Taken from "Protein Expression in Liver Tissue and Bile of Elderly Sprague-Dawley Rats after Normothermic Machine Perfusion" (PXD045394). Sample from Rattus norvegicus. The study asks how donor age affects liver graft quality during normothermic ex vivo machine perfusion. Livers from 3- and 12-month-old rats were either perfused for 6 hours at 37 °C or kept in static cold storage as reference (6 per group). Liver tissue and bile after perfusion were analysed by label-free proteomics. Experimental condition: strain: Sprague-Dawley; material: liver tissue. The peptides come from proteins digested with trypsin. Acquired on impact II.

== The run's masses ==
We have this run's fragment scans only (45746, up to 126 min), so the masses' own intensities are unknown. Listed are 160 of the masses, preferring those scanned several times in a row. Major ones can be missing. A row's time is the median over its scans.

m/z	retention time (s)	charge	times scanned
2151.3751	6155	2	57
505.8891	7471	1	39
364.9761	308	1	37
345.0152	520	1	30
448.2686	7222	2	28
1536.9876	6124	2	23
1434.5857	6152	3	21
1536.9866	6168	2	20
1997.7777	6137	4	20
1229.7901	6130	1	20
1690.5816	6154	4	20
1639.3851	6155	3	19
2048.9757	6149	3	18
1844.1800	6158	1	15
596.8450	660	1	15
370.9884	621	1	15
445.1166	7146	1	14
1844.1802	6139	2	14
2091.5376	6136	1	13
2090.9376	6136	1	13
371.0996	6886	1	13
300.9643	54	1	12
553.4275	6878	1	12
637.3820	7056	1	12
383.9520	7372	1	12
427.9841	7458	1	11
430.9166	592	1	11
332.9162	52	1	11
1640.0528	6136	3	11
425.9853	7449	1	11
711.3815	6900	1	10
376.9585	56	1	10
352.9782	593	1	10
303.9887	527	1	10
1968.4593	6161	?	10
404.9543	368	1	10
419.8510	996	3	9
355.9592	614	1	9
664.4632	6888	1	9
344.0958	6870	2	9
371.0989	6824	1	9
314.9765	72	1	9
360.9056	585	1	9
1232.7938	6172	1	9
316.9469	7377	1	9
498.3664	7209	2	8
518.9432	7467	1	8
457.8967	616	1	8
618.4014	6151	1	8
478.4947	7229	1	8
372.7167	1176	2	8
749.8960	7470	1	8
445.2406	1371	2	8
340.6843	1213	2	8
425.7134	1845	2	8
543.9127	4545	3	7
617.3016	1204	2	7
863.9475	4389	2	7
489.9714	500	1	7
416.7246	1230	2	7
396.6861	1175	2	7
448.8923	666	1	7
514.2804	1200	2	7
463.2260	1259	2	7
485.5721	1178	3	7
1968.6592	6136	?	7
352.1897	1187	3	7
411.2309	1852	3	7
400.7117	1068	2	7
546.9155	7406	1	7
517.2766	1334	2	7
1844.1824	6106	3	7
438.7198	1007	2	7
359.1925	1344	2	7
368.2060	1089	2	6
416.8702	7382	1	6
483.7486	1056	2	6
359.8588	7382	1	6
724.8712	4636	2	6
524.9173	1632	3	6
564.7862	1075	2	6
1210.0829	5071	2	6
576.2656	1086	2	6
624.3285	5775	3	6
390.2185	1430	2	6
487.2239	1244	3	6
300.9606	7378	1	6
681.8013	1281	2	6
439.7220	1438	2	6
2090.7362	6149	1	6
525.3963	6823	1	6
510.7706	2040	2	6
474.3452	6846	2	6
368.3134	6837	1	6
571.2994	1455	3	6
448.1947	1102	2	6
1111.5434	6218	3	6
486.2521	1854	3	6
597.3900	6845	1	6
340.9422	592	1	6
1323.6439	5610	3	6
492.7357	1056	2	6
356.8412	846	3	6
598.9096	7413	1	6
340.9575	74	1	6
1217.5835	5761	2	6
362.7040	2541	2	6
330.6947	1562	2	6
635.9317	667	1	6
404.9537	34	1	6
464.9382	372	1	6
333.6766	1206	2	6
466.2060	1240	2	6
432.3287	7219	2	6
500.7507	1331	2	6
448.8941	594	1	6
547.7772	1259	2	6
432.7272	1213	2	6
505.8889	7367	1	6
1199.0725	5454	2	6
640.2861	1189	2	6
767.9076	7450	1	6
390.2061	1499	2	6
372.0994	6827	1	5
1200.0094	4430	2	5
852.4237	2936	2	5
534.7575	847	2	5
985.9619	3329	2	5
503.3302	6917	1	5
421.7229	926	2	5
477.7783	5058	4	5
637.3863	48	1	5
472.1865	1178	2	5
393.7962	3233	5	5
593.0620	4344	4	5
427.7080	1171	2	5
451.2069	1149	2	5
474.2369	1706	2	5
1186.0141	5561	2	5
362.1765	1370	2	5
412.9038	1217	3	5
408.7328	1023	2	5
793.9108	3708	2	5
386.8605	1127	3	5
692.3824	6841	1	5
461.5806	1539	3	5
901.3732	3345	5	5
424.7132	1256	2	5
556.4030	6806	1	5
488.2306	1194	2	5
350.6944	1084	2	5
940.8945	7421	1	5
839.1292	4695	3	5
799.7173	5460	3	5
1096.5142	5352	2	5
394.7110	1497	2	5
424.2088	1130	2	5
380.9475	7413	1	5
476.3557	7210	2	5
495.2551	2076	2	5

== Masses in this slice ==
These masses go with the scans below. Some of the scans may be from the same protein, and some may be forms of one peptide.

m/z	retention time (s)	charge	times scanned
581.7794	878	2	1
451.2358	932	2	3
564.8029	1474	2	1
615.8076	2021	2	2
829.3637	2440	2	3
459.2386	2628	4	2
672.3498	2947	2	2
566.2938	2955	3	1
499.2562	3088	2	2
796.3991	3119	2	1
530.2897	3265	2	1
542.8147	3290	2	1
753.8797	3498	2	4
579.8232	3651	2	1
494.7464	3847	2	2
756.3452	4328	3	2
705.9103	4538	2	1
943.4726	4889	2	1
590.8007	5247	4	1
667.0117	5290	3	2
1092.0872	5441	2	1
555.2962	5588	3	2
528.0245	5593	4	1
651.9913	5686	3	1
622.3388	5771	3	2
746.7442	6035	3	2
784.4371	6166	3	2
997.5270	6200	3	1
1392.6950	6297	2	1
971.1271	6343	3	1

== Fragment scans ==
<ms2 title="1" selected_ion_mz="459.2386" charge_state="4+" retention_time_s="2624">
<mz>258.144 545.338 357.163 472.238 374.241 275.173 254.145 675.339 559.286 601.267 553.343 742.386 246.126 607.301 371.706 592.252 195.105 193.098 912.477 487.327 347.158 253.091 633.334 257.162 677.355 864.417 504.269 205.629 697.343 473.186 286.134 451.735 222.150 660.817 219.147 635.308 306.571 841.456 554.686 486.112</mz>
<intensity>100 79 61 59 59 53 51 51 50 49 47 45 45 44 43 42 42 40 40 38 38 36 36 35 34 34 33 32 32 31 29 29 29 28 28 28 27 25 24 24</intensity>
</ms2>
Fragment matches: 275.173 (y2), 374.241 (y3), 487.327 (y4), 473.186 (b4), 601.267 (b5), 257.162 (y2-H2O), 258.144 (y2-NH3)
Proposed sequence: HYGDKPVGMGGTFLVQK
Assignment confidence: highly likely, 90%
From: Ester hydrolase C11orf54 homolog (Q5U2Q3)

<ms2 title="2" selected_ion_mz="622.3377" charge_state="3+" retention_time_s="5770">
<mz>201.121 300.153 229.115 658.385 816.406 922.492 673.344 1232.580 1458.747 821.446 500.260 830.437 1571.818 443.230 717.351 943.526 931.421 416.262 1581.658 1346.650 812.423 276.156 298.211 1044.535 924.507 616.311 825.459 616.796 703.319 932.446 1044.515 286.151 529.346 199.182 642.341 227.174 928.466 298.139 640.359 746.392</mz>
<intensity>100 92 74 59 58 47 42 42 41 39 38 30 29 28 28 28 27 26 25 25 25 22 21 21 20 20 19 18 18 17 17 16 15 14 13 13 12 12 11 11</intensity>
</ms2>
Fragment matches: 416.262 (y3), 529.346 (y4), 658.385 (y5), 821.446 (y6), 922.492 (y7), 616.311 (b6), 717.351 (b7), 830.437 (b8), 943.526 (b9), 286.151 (y2-NH3), 812.423 (b8-H2O)
Proposed sequence: SPQFGVTLLTYELLQR
Assignment confidence: almost certain, 99%
From: Electrogenic aspartate/glutamate antiporter SLC25A13, mitochondrial (Slc25a13, F1LZW6)

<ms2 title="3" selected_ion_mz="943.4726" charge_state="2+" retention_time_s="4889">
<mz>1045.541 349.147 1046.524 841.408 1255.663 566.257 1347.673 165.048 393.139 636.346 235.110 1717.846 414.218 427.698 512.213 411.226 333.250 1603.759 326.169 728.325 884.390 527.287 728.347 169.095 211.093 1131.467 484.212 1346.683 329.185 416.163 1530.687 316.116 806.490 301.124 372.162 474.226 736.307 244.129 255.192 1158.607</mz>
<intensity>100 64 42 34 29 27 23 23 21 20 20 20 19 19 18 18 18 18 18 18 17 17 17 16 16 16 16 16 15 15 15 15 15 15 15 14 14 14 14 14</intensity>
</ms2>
Fragment matches: 1045.541 (y9), 1158.607 (y10), 1346.683 (y12), 1717.846 (y15), 169.095 (b2), 411.226 (b4), 728.325 (b7), 841.408 (b8)
Proposed sequence: APLEEGMLPFNLAEAQR
Assignment confidence: more likely than not, 80%
From: Electrogenic aspartate/glutamate antiporter SLC25A13, mitochondrial (Slc25a13, F1LZW6), if the peptide is right

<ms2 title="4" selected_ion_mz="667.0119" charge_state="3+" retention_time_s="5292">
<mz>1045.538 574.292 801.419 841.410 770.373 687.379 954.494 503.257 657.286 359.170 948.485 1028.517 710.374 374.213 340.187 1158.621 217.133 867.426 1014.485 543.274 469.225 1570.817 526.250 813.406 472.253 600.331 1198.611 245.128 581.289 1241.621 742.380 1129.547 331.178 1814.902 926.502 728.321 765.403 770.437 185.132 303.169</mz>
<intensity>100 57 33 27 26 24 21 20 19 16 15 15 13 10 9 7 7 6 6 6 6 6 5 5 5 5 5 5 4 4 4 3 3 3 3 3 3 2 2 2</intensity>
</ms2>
Fragment matches: 374.213 (y3), 503.257 (y4), 574.292 (y5), 687.379 (y6), 801.419 (y7), 948.485 (y8), 1045.538 (y9), 1158.621 (y10), 1814.902 (y16), 710.374 (b7), 841.410 (b8), 954.494 (b9), 1198.611 (b11), 1028.517 (y9-NH3), 926.502 (a9), 217.133 (int(PF-CO)), 245.128 (int(PF)), 340.187 (int(PLE)), 359.170 (int(PFN)), 469.225 (int(PLEE)), 472.253 (int(LPFN)), 526.250 (int(PLEEG)), 657.286 (int(PLEEGM))
Proposed sequence: IAPLEEGMLPFNLAEAQR
Assignment confidence: almost certain, 99%
From: Electrogenic aspartate/glutamate antiporter SLC25A13, mitochondrial (Slc25a13, F1LZW6)

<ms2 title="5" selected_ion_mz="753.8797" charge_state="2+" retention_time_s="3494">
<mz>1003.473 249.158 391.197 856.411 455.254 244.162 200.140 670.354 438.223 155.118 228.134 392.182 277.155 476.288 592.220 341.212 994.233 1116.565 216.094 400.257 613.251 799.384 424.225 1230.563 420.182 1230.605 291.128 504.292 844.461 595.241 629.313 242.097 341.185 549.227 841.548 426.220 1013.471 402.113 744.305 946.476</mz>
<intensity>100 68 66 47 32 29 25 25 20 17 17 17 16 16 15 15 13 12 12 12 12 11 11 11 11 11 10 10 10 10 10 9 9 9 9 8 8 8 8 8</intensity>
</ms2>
Fragment matches: 244.162 (y2), 455.254 (y4), 670.354 (y6), 799.384 (y7), 856.411 (y8), 1003.473 (y9), 1116.565 (y10), 1230.605 (y11), 277.155 (b2), 391.197 (b3), 504.292 (b4), 341.185 (y3-NH3), 249.158 (a2), 476.288 (a4), 200.140 (int(LN-CO)), 228.134 (int(LN))
Proposed sequence: YLNIFGESQPNPK
Assignment confidence: almost certain, 99%
From: Electrogenic aspartate/glutamate antiporter SLC25A13, mitochondrial (Slc25a13, F1LZW6)

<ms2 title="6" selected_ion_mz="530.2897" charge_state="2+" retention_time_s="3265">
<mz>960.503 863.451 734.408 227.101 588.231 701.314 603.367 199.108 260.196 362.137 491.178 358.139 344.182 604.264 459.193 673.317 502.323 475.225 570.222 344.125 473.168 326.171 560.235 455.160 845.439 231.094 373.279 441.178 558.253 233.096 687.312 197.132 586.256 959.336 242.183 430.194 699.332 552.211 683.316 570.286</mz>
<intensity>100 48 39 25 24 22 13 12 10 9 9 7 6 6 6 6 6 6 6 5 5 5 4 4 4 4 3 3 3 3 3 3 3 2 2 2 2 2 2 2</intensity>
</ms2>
Fragment matches: 260.196 (y2), 373.279 (y3), 502.323 (y4), 603.367 (y5), 734.408 (y6), 863.451 (y7), 960.503 (y8), 197.132 (b2), 326.171 (b3), 558.253 (b5), 242.183 (y2-H2O), 845.439 (y7-H2O), 199.108 (int(PE-CO)), 227.101 (int(PE)), 233.096 (int(MT)), 344.125 (int(EMT-H2O)), 344.182 (int(TEI)), 358.139 (int(PEM)), 362.137 (int(EMT)), 491.178 (int(EMTE)), 588.231 (int(PEMTE)), 701.314 (int(PEMTEI))
Proposed sequence: VPEMTEILK
Assignment confidence: almost certain, 99%
From: Electron transfer flavoprotein subunit alpha, mitochondrial (Etfa, P13803)

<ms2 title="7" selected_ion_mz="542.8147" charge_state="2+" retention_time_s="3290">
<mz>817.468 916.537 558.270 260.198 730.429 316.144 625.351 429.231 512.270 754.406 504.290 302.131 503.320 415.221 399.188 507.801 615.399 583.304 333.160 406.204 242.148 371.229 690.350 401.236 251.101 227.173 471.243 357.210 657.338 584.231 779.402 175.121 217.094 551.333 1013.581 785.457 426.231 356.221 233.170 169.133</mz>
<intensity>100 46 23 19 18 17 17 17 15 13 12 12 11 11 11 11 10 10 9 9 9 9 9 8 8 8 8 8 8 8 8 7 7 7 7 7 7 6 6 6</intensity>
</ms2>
Fragment matches: 260.198 (y2), 615.399 (y5), 730.429 (y6), 817.468 (y7), 916.537 (y8), 1013.581 (y9), 583.304 (b6), 371.229 (y3-H2O), 357.210 (y6-NH3 2+), 227.173 (int(II)), 302.131 (int(VSD)), 429.231 (int(SDII)), 471.243 (int(DIIE)), 512.270 (int(PVSDI)), 625.351 (int(PVSDII))
Proposed sequence: APVSDIIEIK
Assignment confidence: almost certain, 99%
From: Electron transfer flavoprotein subunit alpha, mitochondrial (Etfa, P13803)

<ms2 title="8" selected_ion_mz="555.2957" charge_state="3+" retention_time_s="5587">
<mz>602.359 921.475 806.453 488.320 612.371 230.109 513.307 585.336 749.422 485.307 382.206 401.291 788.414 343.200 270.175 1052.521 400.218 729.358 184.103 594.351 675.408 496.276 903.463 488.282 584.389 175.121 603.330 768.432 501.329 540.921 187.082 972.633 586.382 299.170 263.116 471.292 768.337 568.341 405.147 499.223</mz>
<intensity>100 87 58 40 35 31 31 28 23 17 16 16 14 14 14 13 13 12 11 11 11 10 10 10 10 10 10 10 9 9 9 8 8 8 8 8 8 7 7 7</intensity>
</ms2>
Fragment matches: 175.121 (y1), 401.291 (y3), 488.320 (y4), 602.359 (y5), 749.422 (y6), 806.453 (y7), 921.475 (y8), 1052.521 (y9), 230.109 (b2), 343.200 (b3), 400.218 (b4), 513.307 (b5), 612.371 (b6), 471.292 (y4-NH3), 585.336 (y5-NH3), 903.463 (y8-H2O), 382.206 (b4-H2O), 496.276 (b5-NH3), 594.351 (b6-H2O), 485.307 (a5), 299.170 (int(QLG))
Proposed sequence: TQLGLVMDGFNSLLR
Assignment confidence: almost certain, 99%
From: Phosphatidylinositol-3-phosphatase SAC1 (Sacm1l, Q9ES21)

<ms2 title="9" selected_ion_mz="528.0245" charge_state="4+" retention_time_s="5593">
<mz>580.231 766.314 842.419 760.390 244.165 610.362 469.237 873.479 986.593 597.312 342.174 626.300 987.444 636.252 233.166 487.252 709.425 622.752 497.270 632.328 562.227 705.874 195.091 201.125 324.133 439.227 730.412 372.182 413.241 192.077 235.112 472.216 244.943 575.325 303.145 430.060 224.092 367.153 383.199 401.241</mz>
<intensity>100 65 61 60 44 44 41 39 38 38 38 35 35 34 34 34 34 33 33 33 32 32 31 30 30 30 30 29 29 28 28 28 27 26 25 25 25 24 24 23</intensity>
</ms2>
Fragment matches: 760.390 (y6), 873.479 (y7), 580.231 (b5), 766.314 (b6), 562.227 (b5-H2O)
Proposed sequence: HPESEWPFLIITDHFLK
Assignment confidence: highly likely, 90%
From: Ataxin-10 (Atxn10, Q9ER24)

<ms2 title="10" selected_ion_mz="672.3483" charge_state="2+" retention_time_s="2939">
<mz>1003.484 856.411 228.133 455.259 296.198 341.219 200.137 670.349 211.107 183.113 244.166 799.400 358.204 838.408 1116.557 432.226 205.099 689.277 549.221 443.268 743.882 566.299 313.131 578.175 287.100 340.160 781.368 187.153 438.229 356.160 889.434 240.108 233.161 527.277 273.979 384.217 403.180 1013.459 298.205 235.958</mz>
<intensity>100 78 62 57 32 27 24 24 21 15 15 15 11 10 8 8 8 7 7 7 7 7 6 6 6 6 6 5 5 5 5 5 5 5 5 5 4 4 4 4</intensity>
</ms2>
Compared with scan 5, the neutral mass is about 163.06 Da lighter. The peaks in common include that scan's y2, y4, y6, y7, y8, y9 and y10. Shifted by that mass: that scan's b3 to 228.133 (b2 here).
Fragment matches: 244.166 (y2), 358.204 (y3), 455.259 (y4), 670.349 (y6), 799.400 (y7), 856.411 (y8), 1003.484 (y9), 1116.557 (y10), 228.133 (b2), 341.219 (b3), 889.434 (b8), 438.229 (y4-NH3), 566.299 (y5-NH3), 838.408 (y8-H2O), 211.107 (b2-NH3), 200.137 (a2), 340.160 (int(QPN))
Proposed sequence: LNIFGESQPNPK
Assignment confidence: almost certain, 99%
From: Electrogenic aspartate/glutamate antiporter SLC25A13, mitochondrial (Slc25a13, F1LZW6)

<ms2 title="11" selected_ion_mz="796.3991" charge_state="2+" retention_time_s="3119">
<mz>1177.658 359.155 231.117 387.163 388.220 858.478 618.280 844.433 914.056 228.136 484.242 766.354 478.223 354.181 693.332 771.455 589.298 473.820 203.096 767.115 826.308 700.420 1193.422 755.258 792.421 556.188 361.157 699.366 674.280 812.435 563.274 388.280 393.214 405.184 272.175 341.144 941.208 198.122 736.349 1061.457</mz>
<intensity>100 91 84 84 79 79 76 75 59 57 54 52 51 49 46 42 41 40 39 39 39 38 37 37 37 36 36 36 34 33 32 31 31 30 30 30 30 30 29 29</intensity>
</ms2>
Fragment matches: 388.220 (y4), 858.478 (y9), 359.155 (b3), 341.144 (b3-H2O)
Proposed sequence: TEQFEVSVNVAPGSK
Assignment confidence: about even, 60%
From: Inter alpha-trypsin inhibitor, heavy chain 4 (Itih4, F7EYF5), if the peptide is right

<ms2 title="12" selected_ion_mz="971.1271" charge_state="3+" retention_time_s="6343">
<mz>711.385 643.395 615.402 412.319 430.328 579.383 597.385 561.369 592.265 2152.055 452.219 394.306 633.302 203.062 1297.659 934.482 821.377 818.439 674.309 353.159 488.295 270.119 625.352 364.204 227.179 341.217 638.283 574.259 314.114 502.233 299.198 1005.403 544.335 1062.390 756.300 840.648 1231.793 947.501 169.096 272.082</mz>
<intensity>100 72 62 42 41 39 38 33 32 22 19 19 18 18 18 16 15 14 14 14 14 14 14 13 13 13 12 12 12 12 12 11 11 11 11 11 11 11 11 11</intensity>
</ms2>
Fragment matches: 592.265 (y5), 818.439 (y7), 947.501 (y8), 1297.659 (y23 2+), 574.259 (y5-H2O), 1005.403 (b9-H2O)
Proposed sequence: ADMPFFGQEASDSVQLIQELLGDSWK
Assignment confidence: about even, 60%
From: GTPase IMAP family member GIMD1 (Gimd1, B0BMZ3), if the peptide is right

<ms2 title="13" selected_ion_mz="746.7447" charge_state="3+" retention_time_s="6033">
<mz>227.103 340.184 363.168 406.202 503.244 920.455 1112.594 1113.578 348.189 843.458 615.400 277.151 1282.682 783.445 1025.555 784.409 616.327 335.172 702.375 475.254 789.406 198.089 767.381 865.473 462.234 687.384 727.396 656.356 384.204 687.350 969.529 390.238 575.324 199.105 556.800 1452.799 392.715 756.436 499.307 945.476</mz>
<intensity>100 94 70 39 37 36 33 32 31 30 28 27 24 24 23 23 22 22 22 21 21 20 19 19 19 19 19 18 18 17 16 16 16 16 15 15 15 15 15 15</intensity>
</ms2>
Fragment matches: 335.172 (y3), 656.356 (y6), 784.409 (y7), 392.715 (y7 2+), 1025.555 (y10), 1112.594 (y11), 556.800 (y11 2+), 1282.682 (y13), 1452.799 (y15), 783.445 (y16 2+), 767.381 (y7-NH3), 384.204 (y7-NH3 2+), 340.184 (int(PEL)), 390.238 (int(LYI))
Proposed sequence: VAPELYIAVGISGAIQHLAGMK
Assignment confidence: highly likely, 90%
From: Electron transfer flavoprotein subunit alpha, mitochondrial (Etfa, P13803)

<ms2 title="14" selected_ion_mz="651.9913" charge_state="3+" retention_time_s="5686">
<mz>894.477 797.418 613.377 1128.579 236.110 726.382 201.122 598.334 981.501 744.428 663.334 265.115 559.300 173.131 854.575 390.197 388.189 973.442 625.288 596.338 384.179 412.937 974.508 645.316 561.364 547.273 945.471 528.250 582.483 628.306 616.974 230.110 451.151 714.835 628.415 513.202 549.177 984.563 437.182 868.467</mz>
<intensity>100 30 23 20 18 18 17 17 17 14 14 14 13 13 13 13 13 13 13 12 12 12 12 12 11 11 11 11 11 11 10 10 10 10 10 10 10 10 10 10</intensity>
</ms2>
Fragment matches: 598.334 (y4), 726.382 (y5), 797.418 (y6), 894.477 (y7), 981.501 (y8), 1128.579 (y9), 201.122 (b2), 663.334 (b6), 973.442 (b8), 645.316 (b6-H2O), 173.131 (a2), 945.471 (a8)
Proposed sequence: TVEYLGYFSPAQFLYR
Assignment confidence: almost certain, 99%
From: Ester hydrolase C11orf54 homolog (Q5U2Q3)

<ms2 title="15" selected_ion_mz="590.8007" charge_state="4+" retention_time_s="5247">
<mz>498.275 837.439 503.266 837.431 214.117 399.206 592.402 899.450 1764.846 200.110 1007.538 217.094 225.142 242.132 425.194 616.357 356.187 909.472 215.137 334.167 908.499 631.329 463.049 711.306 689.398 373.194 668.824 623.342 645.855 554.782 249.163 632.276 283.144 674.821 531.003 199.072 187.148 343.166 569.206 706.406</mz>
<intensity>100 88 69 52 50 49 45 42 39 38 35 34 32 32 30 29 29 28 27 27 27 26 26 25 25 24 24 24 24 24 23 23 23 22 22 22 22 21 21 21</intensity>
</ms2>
Fragment matches: 399.206 (y3), 200.110 (y3 2+), 498.275 (y4), 899.450 (y7), 631.329 (y16 3+), 334.167 (y5-NH3 2+), 837.431 (y14-H2O 2+), 215.137 (a2)
Proposed sequence: ELPEVTNSVLHEINTWVSHR
Assignment confidence: about even, 60%
From: Monoglyceride lipase (Mgll, Q8R431), if the peptide is right

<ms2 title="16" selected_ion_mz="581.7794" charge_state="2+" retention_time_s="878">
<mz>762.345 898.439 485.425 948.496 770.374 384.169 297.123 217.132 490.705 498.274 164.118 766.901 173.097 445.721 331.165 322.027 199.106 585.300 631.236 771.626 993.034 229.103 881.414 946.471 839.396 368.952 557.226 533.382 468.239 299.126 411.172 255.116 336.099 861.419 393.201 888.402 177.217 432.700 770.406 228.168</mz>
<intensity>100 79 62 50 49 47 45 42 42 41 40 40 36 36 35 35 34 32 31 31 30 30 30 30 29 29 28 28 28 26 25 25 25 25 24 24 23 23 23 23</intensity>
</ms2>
Fragment matches: 498.274 (y4), 585.300 (y5), 770.374 (y7), 898.439 (y8), 762.345 (b7), 881.414 (y8-NH3)
Proposed sequence: YTQGQSPEPR
Assignment confidence: almost certain, 99%
From: UPF0598 protein C8orf82 homolog (Q642A4)

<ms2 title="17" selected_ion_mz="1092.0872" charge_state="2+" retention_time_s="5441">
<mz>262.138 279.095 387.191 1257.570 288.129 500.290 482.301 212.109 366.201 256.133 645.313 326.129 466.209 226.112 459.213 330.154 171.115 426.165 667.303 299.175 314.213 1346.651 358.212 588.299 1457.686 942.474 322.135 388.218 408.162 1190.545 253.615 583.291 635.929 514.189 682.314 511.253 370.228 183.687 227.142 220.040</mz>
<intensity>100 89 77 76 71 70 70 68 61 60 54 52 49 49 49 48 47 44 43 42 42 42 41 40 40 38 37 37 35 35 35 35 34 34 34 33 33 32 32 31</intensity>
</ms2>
Fragment matches: 358.212 (y3), 588.299 (y5), 645.313 (y6), 942.474 (y9), 1457.686 (y14), 227.142 (y2-NH3), 256.133 (b3-H2O), 482.301 (b5-H2O)
Proposed sequence: SVSLIILLTDGEPTVGETNPK
Assignment confidence: about even, 40%
From: Inter alpha-trypsin inhibitor, heavy chain 4 (Itih4, F7EYF5), if the peptide is right

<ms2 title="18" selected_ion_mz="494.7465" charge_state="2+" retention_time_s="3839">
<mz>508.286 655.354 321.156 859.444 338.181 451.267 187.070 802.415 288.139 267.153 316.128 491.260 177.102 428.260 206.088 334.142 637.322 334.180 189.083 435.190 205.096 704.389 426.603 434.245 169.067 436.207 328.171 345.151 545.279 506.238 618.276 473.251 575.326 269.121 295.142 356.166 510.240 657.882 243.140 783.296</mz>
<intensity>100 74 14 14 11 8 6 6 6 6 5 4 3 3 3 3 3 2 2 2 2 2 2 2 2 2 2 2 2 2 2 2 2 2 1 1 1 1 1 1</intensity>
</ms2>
Fragment matches: 338.181 (y2), 451.267 (y3), 508.286 (y4), 655.354 (y5), 802.415 (y6), 859.444 (y7), 187.070 (b2), 334.142 (b3), 321.156 (y2-NH3), 491.260 (y4-NH3), 316.128 (b3-H2O), 177.102 (int(GF-CO)), 205.096 (int(GF)), 295.142 (int(FF))
Proposed sequence: EGFFGLYR
Assignment confidence: almost certain, 99%
From: Electrogenic aspartate/glutamate antiporter SLC25A13, mitochondrial (Slc25a13, F1LZW6) (or a close relative)

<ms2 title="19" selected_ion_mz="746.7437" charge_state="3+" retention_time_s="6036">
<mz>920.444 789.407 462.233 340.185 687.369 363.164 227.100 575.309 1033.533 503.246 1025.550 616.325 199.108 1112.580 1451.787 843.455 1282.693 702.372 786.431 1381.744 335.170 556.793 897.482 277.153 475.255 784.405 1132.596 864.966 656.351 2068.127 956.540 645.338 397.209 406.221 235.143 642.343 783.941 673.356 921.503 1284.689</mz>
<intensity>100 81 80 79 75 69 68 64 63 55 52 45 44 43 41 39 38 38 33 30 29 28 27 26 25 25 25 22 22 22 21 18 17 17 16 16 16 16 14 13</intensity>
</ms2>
The same precursor as scan 13 and at about the same time. Recurring here: scan 13's y3, y6, y7, y10, y11, y11 2+ and y13.
Fragment matches: 335.170 (y3), 656.351 (y6), 784.405 (y7), 897.482 (y8), 1025.550 (y10), 1112.580 (y11), 556.793 (y11 2+), 1282.693 (y13), 1381.744 (y14), 864.966 (y17 2+), 921.503 (y18 2+), 2068.127 (y20), 397.209 (b4), 673.356 (b6), 786.431 (b7), 956.540 (b9), 340.185 (int(PEL)), 503.246 (int(PELY)), 616.325 (int(PELYI)), 687.369 (int(PELYIA))
Proposed sequence: VAPELYIAVGISGAIQHLAGMK
Assignment confidence: almost certain, 99%
From: Electron transfer flavoprotein subunit alpha, mitochondrial (Etfa, P13803)

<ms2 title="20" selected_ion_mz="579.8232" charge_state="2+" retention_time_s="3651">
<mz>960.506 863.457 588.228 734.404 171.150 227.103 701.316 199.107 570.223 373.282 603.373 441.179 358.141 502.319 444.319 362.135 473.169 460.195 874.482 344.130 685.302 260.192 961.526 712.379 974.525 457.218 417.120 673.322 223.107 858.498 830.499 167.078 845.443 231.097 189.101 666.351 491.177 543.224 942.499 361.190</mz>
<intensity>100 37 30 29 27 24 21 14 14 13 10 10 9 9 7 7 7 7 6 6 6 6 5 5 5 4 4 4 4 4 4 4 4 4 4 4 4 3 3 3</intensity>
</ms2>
Against scan 6, the neutral mass is about 99.07 Da heavier. The peaks in common include scan 6's y2, y3, y4, y5, y6, y7 and y8.
Fragment matches: 260.192 (y2), 373.282 (y3), 502.319 (y4), 603.373 (y5), 734.404 (y6), 863.457 (y7), 960.506 (y8), 845.443 (y7-H2O), 942.499 (y8-H2O), 171.150 (a2), 199.107 (int(PE-CO)), 227.103 (int(PE)), 231.097 (int(TE)), 344.130 (int(EMT-H2O)), 358.141 (int(PEM)), 362.135 (int(EMT)), 491.177 (int(EMTE)), 588.228 (int(PEMTE)), 701.316 (int(PEMTEI))
Proposed sequence: VVPEMTEILK
Assignment confidence: almost certain, 99%
From: Electron transfer flavoprotein subunit alpha, mitochondrial (Etfa, P13803)

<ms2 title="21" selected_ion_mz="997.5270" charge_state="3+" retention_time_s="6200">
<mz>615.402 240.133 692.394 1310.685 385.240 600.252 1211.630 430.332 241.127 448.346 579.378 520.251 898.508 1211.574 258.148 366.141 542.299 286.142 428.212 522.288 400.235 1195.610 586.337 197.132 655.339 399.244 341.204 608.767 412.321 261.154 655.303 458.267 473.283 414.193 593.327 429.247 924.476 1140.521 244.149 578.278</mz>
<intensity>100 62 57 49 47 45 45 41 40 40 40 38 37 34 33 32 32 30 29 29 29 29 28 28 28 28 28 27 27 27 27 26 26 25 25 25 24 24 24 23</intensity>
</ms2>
Fragment matches: 522.288 (y4), 593.327 (y5), 692.394 (y6), 1211.630 (y11), 1310.685 (y12), 258.148 (b2), 898.508 (b8), 1195.610 (b11), 240.133 (b2-H2O), 414.193 (int(QVAD)), 429.247 (int(APIF)), 655.339 (int(PEAPIF))
Proposed sequence: (+43.01)-TIVAINKDPEAPIFQVADYGIVADLFK
Assignment confidence: less likely, 35%
From: Electron transfer flavoprotein subunit alpha, mitochondrial (Etfa, P13803), if the peptide is right

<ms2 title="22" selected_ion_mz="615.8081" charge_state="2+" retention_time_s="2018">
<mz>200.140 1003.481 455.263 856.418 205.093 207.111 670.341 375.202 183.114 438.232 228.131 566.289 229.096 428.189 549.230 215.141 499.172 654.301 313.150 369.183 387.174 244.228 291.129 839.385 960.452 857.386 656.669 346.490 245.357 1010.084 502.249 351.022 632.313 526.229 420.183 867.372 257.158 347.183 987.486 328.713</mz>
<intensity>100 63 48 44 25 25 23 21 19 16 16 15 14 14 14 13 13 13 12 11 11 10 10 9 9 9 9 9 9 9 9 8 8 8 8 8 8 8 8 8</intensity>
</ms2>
Against scan 10, this peptide measures about 113.08 Da lighter. Recurring here: scan 10's y4, y6, y8 and y9. Moved by the same mass: that scan's b3 to 228.131 (b2 here).
Fragment matches: 455.263 (y4), 670.341 (y6), 856.418 (y8), 1003.481 (y9), 502.249 (y9 2+), 228.131 (b2), 375.202 (b3), 438.232 (y4-NH3), 566.289 (y5-NH3), 839.385 (y8-NH3), 200.140 (a2), 313.150 (int(SQP))
Proposed sequence: NIFGESQPNPK
Assignment confidence: more likely than not, 75%
From: Electrogenic aspartate/glutamate antiporter SLC25A13, mitochondrial (Slc25a13, F1LZW6), if the peptide is right

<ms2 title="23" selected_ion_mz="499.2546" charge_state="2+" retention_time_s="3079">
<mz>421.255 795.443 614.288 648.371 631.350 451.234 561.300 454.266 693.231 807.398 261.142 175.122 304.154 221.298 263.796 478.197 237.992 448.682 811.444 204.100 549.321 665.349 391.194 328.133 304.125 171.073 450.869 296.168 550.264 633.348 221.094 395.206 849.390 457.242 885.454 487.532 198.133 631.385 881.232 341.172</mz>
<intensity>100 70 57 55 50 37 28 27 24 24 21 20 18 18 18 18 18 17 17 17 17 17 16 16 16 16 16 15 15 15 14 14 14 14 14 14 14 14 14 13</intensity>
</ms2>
Fragment matches: 175.122 (y1), 421.255 (y3), 648.371 (y5), 795.443 (y6), 478.197 (b4), 631.350 (y5-NH3)
Proposed sequence: SDFQVFVR
Assignment confidence: almost certain, 98%
From: Monoglyceride lipase (Mgll, Q8R431)

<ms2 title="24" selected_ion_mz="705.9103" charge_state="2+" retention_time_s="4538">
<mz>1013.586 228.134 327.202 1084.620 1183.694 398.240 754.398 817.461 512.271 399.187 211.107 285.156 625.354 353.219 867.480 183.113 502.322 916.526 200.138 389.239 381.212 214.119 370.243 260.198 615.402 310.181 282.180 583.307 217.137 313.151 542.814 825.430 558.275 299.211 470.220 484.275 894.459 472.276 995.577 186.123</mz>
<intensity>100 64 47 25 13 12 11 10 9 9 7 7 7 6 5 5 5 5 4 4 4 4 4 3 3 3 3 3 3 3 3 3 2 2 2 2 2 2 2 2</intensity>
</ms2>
Compared with scan 7, the neutral mass is about 326.19 Da heavier. The peaks in common include that scan's y2, y5, y7, y8 and y9.
Fragment matches: 260.198 (y2), 389.239 (y3), 502.322 (y4), 615.402 (y5), 817.461 (y7), 916.526 (y8), 1013.586 (y9), 1084.620 (y10), 542.814 (y10 2+), 1183.694 (y11), 228.134 (b2), 327.202 (b3), 398.240 (b4), 995.577 (y9-H2O), 211.107 (b2-NH3), 310.181 (b3-NH3), 381.212 (b4-NH3), 200.138 (a2), 299.211 (a3), 370.243 (a4), 186.123 (int(NV-CO)), 214.119 (int(NV)), 285.156 (int(NVA)), 399.187 (int(PVSD)), 512.271 (int(PVSDI)), 625.354 (int(PVSDII))
Proposed sequence: LNVAPVSDIIEIK
Assignment confidence: almost certain, 99%
From: Electron transfer flavoprotein subunit alpha, mitochondrial (Etfa, P13803)

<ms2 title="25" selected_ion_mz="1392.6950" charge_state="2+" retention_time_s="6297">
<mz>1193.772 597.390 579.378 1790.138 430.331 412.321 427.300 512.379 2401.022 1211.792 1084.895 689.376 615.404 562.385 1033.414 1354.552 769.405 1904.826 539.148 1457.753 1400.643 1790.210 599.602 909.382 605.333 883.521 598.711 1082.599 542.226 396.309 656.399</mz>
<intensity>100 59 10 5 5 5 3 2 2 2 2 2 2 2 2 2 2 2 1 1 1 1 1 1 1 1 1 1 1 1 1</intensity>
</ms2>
Fragment matches: 689.376 (y7), 1082.599 (b10)
Proposed sequence: LSILLDQVAEMQDELSYFLVDSAGK
Assignment confidence: about even, 60%
From: Phosphatidylinositol-3-phosphatase SAC1 (Sacm1l, Q9ES21), if the peptide is right

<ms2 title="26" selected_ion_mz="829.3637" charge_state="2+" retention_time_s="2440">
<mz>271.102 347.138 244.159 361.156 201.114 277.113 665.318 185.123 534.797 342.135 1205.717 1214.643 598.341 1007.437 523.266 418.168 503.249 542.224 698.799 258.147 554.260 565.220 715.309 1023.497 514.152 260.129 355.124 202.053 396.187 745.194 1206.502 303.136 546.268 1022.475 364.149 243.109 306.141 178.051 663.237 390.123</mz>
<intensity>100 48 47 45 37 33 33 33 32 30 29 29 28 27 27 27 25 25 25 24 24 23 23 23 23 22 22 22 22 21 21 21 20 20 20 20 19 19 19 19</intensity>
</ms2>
Fragment matches: 665.318 (y7), 1022.475 (y12), 565.220 (b5), 258.147 (y2-H2O), 503.249 (y5-H2O), 396.187 (y9-H2O 2+), 271.102 (b3-H2O), 418.168 (b4-H2O), 364.149 (int(SFE))
Proposed sequence: (+43.01)-GTSFEAAAASGGSASSEK
Assignment confidence: about even, 40%
From: Electron transfer flavoprotein subunit alpha, mitochondrial (Etfa, P13803), if the peptide is right

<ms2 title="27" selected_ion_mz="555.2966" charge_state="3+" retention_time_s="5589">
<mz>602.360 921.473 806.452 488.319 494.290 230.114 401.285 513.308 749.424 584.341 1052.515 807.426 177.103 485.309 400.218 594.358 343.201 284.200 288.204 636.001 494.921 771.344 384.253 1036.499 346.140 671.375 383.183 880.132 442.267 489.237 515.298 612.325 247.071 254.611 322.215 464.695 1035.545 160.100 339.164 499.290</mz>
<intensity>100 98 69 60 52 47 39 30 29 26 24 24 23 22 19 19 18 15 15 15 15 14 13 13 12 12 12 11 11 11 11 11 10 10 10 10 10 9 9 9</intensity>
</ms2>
The same precursor as scan 8 and at about the same time. Shared peaks include that scan's b5, y3, y4, y5, y6, y7, y8 and y9.
Fragment matches: 288.204 (y2), 401.285 (y3), 488.319 (y4), 602.360 (y5), 749.424 (y6), 806.452 (y7), 921.473 (y8), 1052.515 (y9), 230.114 (b2), 343.201 (b3), 400.218 (b4), 513.308 (b5), 584.341 (y5-H2O), 594.358 (b6-H2O), 485.309 (a5)
Proposed sequence: TQLGLVMDGFNSLLR
Assignment confidence: almost certain, 99%
From: Phosphatidylinositol-3-phosphatase SAC1 (Sacm1l, Q9ES21)

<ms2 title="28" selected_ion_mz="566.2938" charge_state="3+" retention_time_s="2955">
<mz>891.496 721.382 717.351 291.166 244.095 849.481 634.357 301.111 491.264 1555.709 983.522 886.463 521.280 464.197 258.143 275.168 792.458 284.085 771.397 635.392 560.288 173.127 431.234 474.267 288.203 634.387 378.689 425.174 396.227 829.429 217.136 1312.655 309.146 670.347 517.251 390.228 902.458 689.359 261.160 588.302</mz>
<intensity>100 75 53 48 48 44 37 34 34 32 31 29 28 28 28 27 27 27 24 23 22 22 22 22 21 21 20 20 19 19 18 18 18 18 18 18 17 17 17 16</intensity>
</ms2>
Fragment matches: 275.168 (y2), 634.387 (y5), 792.458 (y7), 849.481 (y8), 717.351 (b7), 258.143 (y2-NH3), 689.359 (a7), 560.288 (p-H2O 3+)
Proposed sequence: YGDKPVGMGGTFLVQK
Assignment confidence: highly likely, 90%
From: Ester hydrolase C11orf54 homolog (Q5U2Q3)

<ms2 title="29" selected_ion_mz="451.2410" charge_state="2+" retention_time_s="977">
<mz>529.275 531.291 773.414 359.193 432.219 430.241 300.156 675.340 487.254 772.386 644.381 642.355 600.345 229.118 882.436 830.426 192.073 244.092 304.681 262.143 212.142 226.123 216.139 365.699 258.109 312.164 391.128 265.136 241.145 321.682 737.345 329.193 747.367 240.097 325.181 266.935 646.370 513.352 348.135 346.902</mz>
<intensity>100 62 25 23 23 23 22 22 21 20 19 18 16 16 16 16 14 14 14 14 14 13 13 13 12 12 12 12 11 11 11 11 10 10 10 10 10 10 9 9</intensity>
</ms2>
Fragment matches: 329.193 (y3), 430.241 (y4), 531.291 (y5), 644.381 (y6), 773.414 (y7), 830.426 (y8), 258.109 (b3), 312.164 (y3-NH3), 240.097 (b3-H2O), 300.156 (int(GEI))
Proposed sequence: AGEITTGPR
Assignment confidence: almost certain, 99%
From: Electrogenic aspartate/glutamate antiporter SLC25A13, mitochondrial (Slc25a13, F1LZW6) (or a close relative)

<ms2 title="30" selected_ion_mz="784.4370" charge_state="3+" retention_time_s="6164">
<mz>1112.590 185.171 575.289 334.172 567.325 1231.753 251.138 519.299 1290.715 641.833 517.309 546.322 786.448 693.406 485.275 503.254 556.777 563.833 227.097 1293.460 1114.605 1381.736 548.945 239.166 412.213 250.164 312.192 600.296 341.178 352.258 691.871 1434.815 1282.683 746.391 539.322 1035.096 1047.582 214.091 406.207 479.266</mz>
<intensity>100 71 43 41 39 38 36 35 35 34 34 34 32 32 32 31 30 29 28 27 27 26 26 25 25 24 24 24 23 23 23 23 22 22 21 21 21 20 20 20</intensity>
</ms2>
Relative to scan 19, this peptide measures about 113.08 Da heavier. Recurring here: scan 19's y11, y13 and y14. Moved by the same mass: scan 19's b6 to 786.448 (b7 here).
Fragment matches: 406.207 (y4), 519.299 (y5), 1112.590 (y11), 1282.683 (y13), 1381.736 (y14), 786.448 (b7), 1434.815 (y15-H2O)
Proposed sequence: IVAPELYIAVGISGAIQHLAGMK
Assignment confidence: highly likely, 90%
From: Electron transfer flavoprotein subunit alpha, mitochondrial (Etfa, P13803)

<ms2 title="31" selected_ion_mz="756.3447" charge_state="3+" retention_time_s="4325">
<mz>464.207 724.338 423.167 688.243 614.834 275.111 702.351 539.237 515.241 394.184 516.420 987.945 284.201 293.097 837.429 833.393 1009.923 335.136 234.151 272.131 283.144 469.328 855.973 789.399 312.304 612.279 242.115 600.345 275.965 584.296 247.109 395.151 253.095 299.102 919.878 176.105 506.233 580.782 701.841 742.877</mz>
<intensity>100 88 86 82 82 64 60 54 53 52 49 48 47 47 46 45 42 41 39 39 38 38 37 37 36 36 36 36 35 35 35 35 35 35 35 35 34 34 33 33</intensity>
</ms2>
Fragment matches: 464.207 (y4), 724.338 (y6), 837.429 (y7), 701.841 (y12 2+)
Proposed sequence: EYFYYVDHQGQLFLDDSK
Assignment confidence: about even, 60%
From: UPF0598 protein C8orf82 homolog (Q642A4), if the peptide is right

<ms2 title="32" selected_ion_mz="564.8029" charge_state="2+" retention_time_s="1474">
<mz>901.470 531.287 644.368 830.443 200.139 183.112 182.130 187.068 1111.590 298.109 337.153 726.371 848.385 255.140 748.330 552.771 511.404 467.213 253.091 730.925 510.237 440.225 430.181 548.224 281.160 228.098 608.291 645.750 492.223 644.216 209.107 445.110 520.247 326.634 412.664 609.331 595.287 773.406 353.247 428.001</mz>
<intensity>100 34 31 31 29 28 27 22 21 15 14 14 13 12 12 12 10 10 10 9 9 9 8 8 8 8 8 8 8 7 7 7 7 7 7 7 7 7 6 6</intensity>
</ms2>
Relative to scan 29, the neutral mass is about 227.12 Da heavier. The peaks in common include scan 29's y5, y6, y7 and y8.
Fragment matches: 531.287 (y5), 644.368 (y6), 773.406 (y7), 830.443 (y8), 901.470 (y9), 281.160 (b3-H2O), 200.139 (a2)
Proposed sequence: QVAGEITTGPR
Assignment confidence: almost certain, 99%
From: Electrogenic aspartate/glutamate antiporter SLC25A13, mitochondrial (Slc25a13, F1LZW6) (or a close relative)

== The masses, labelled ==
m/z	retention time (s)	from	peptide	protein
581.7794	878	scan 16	YTQGQSPEPR	UPF0598 protein C8orf82 homolog (Q642A4)
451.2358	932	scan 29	AGEITTGPR	Slc25a13 (or a close relative)
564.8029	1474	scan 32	QVAGEITTGPR	Slc25a13 (or a close relative)
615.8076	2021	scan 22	NIFGESQPNPK (uncertain)	Slc25a13, if the peptide is right
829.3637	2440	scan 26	(+43.01)-GTSFEAAAASGGSASSEK (only a guess)	Etfa, if the peptide is right
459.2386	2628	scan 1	HYGDKPVGMGGTFLVQK	Ester hydrolase C11orf54 homolog (Q5U2Q3)
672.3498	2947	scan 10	LNIFGESQPNPK	Slc25a13
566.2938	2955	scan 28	YGDKPVGMGGTFLVQK	Ester hydrolase C11orf54 homolog (Q5U2Q3)
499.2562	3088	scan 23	SDFQVFVR	Mgll
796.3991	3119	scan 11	TEQFEVSVNVAPGSK (uncertain)	Itih4, if the peptide is right
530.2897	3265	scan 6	VPEMTEILK	Etfa
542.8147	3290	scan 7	APVSDIIEIK	Etfa
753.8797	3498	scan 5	YLNIFGESQPNPK	Slc25a13
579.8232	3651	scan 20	VVPEMTEILK	Etfa
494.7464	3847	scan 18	EGFFGLYR	Slc25a13 (or a close relative)
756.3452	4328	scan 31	EYFYYVDHQGQLFLDDSK (uncertain)	UPF0598 protein C8orf82 homolog (Q642A4), if the peptide is right
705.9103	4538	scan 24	LNVAPVSDIIEIK	Etfa
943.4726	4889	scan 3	APLEEGMLPFNLAEAQR (uncertain)	Slc25a13, if the peptide is right
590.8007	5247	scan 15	ELPEVTNSVLHEINTWVSHR (uncertain)	Mgll, if the peptide is right
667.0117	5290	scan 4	IAPLEEGMLPFNLAEAQR	Slc25a13
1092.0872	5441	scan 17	SVSLIILLTDGEPTVGETNPK (only a guess)	Itih4, if the peptide is right
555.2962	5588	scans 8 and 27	TQLGLVMDGFNSLLR	Sacm1l
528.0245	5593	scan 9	HPESEWPFLIITDHFLK	Atxn10
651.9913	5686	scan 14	TVEYLGYFSPAQFLYR	Ester hydrolase C11orf54 homolog (Q5U2Q3)
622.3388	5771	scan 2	SPQFGVTLLTYELLQR	Slc25a13
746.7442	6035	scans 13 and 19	VAPELYIAVGISGAIQHLAGMK	Etfa
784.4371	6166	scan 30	IVAPELYIAVGISGAIQHLAGMK	Etfa
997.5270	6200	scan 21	(+43.01)-TIVAINKDPEAPIFQVADYGIVADLFK (only a guess)	Etfa, if the peptide is right
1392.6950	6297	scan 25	LSILLDQVAEMQDELSYFLVDSAGK (uncertain)	Sacm1l, if the peptide is right
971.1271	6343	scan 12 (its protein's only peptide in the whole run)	ADMPFFGQEASDSVQLIQELLGDSWK (uncertain)	Gimd1, if the peptide is right (rests on one peptide)

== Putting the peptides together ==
- Scans 1, 14 and 28: 3 peptides of Ester hydrolase C11orf54 homolog (Q5U2Q3). These scans cover residues 195-211 and 287-302 of its 315 residues.
- Scans 2, 4, 5, 10, 18, 29 and 32: 7 peptides of Electrogenic aspartate/glutamate antiporter SLC25A13, mitochondrial (Slc25a13, F1LZW6). These scans cover residues 44-56, 293-310, 386-393, 458-468 and 591-606 of its 676 residues. 3 of the peptides could also come from a close relative. Scans 3 and 22 may belong here too.
- Scans 6, 7, 13, 19, 20, 24 and 30: 6 peptides of Electron transfer flavoprotein subunit alpha, mitochondrial (Etfa, P13803). These scans cover residues 127-139, 269-291 and 322-331 of its 333 residues. Scans 21 and 26 may belong here too.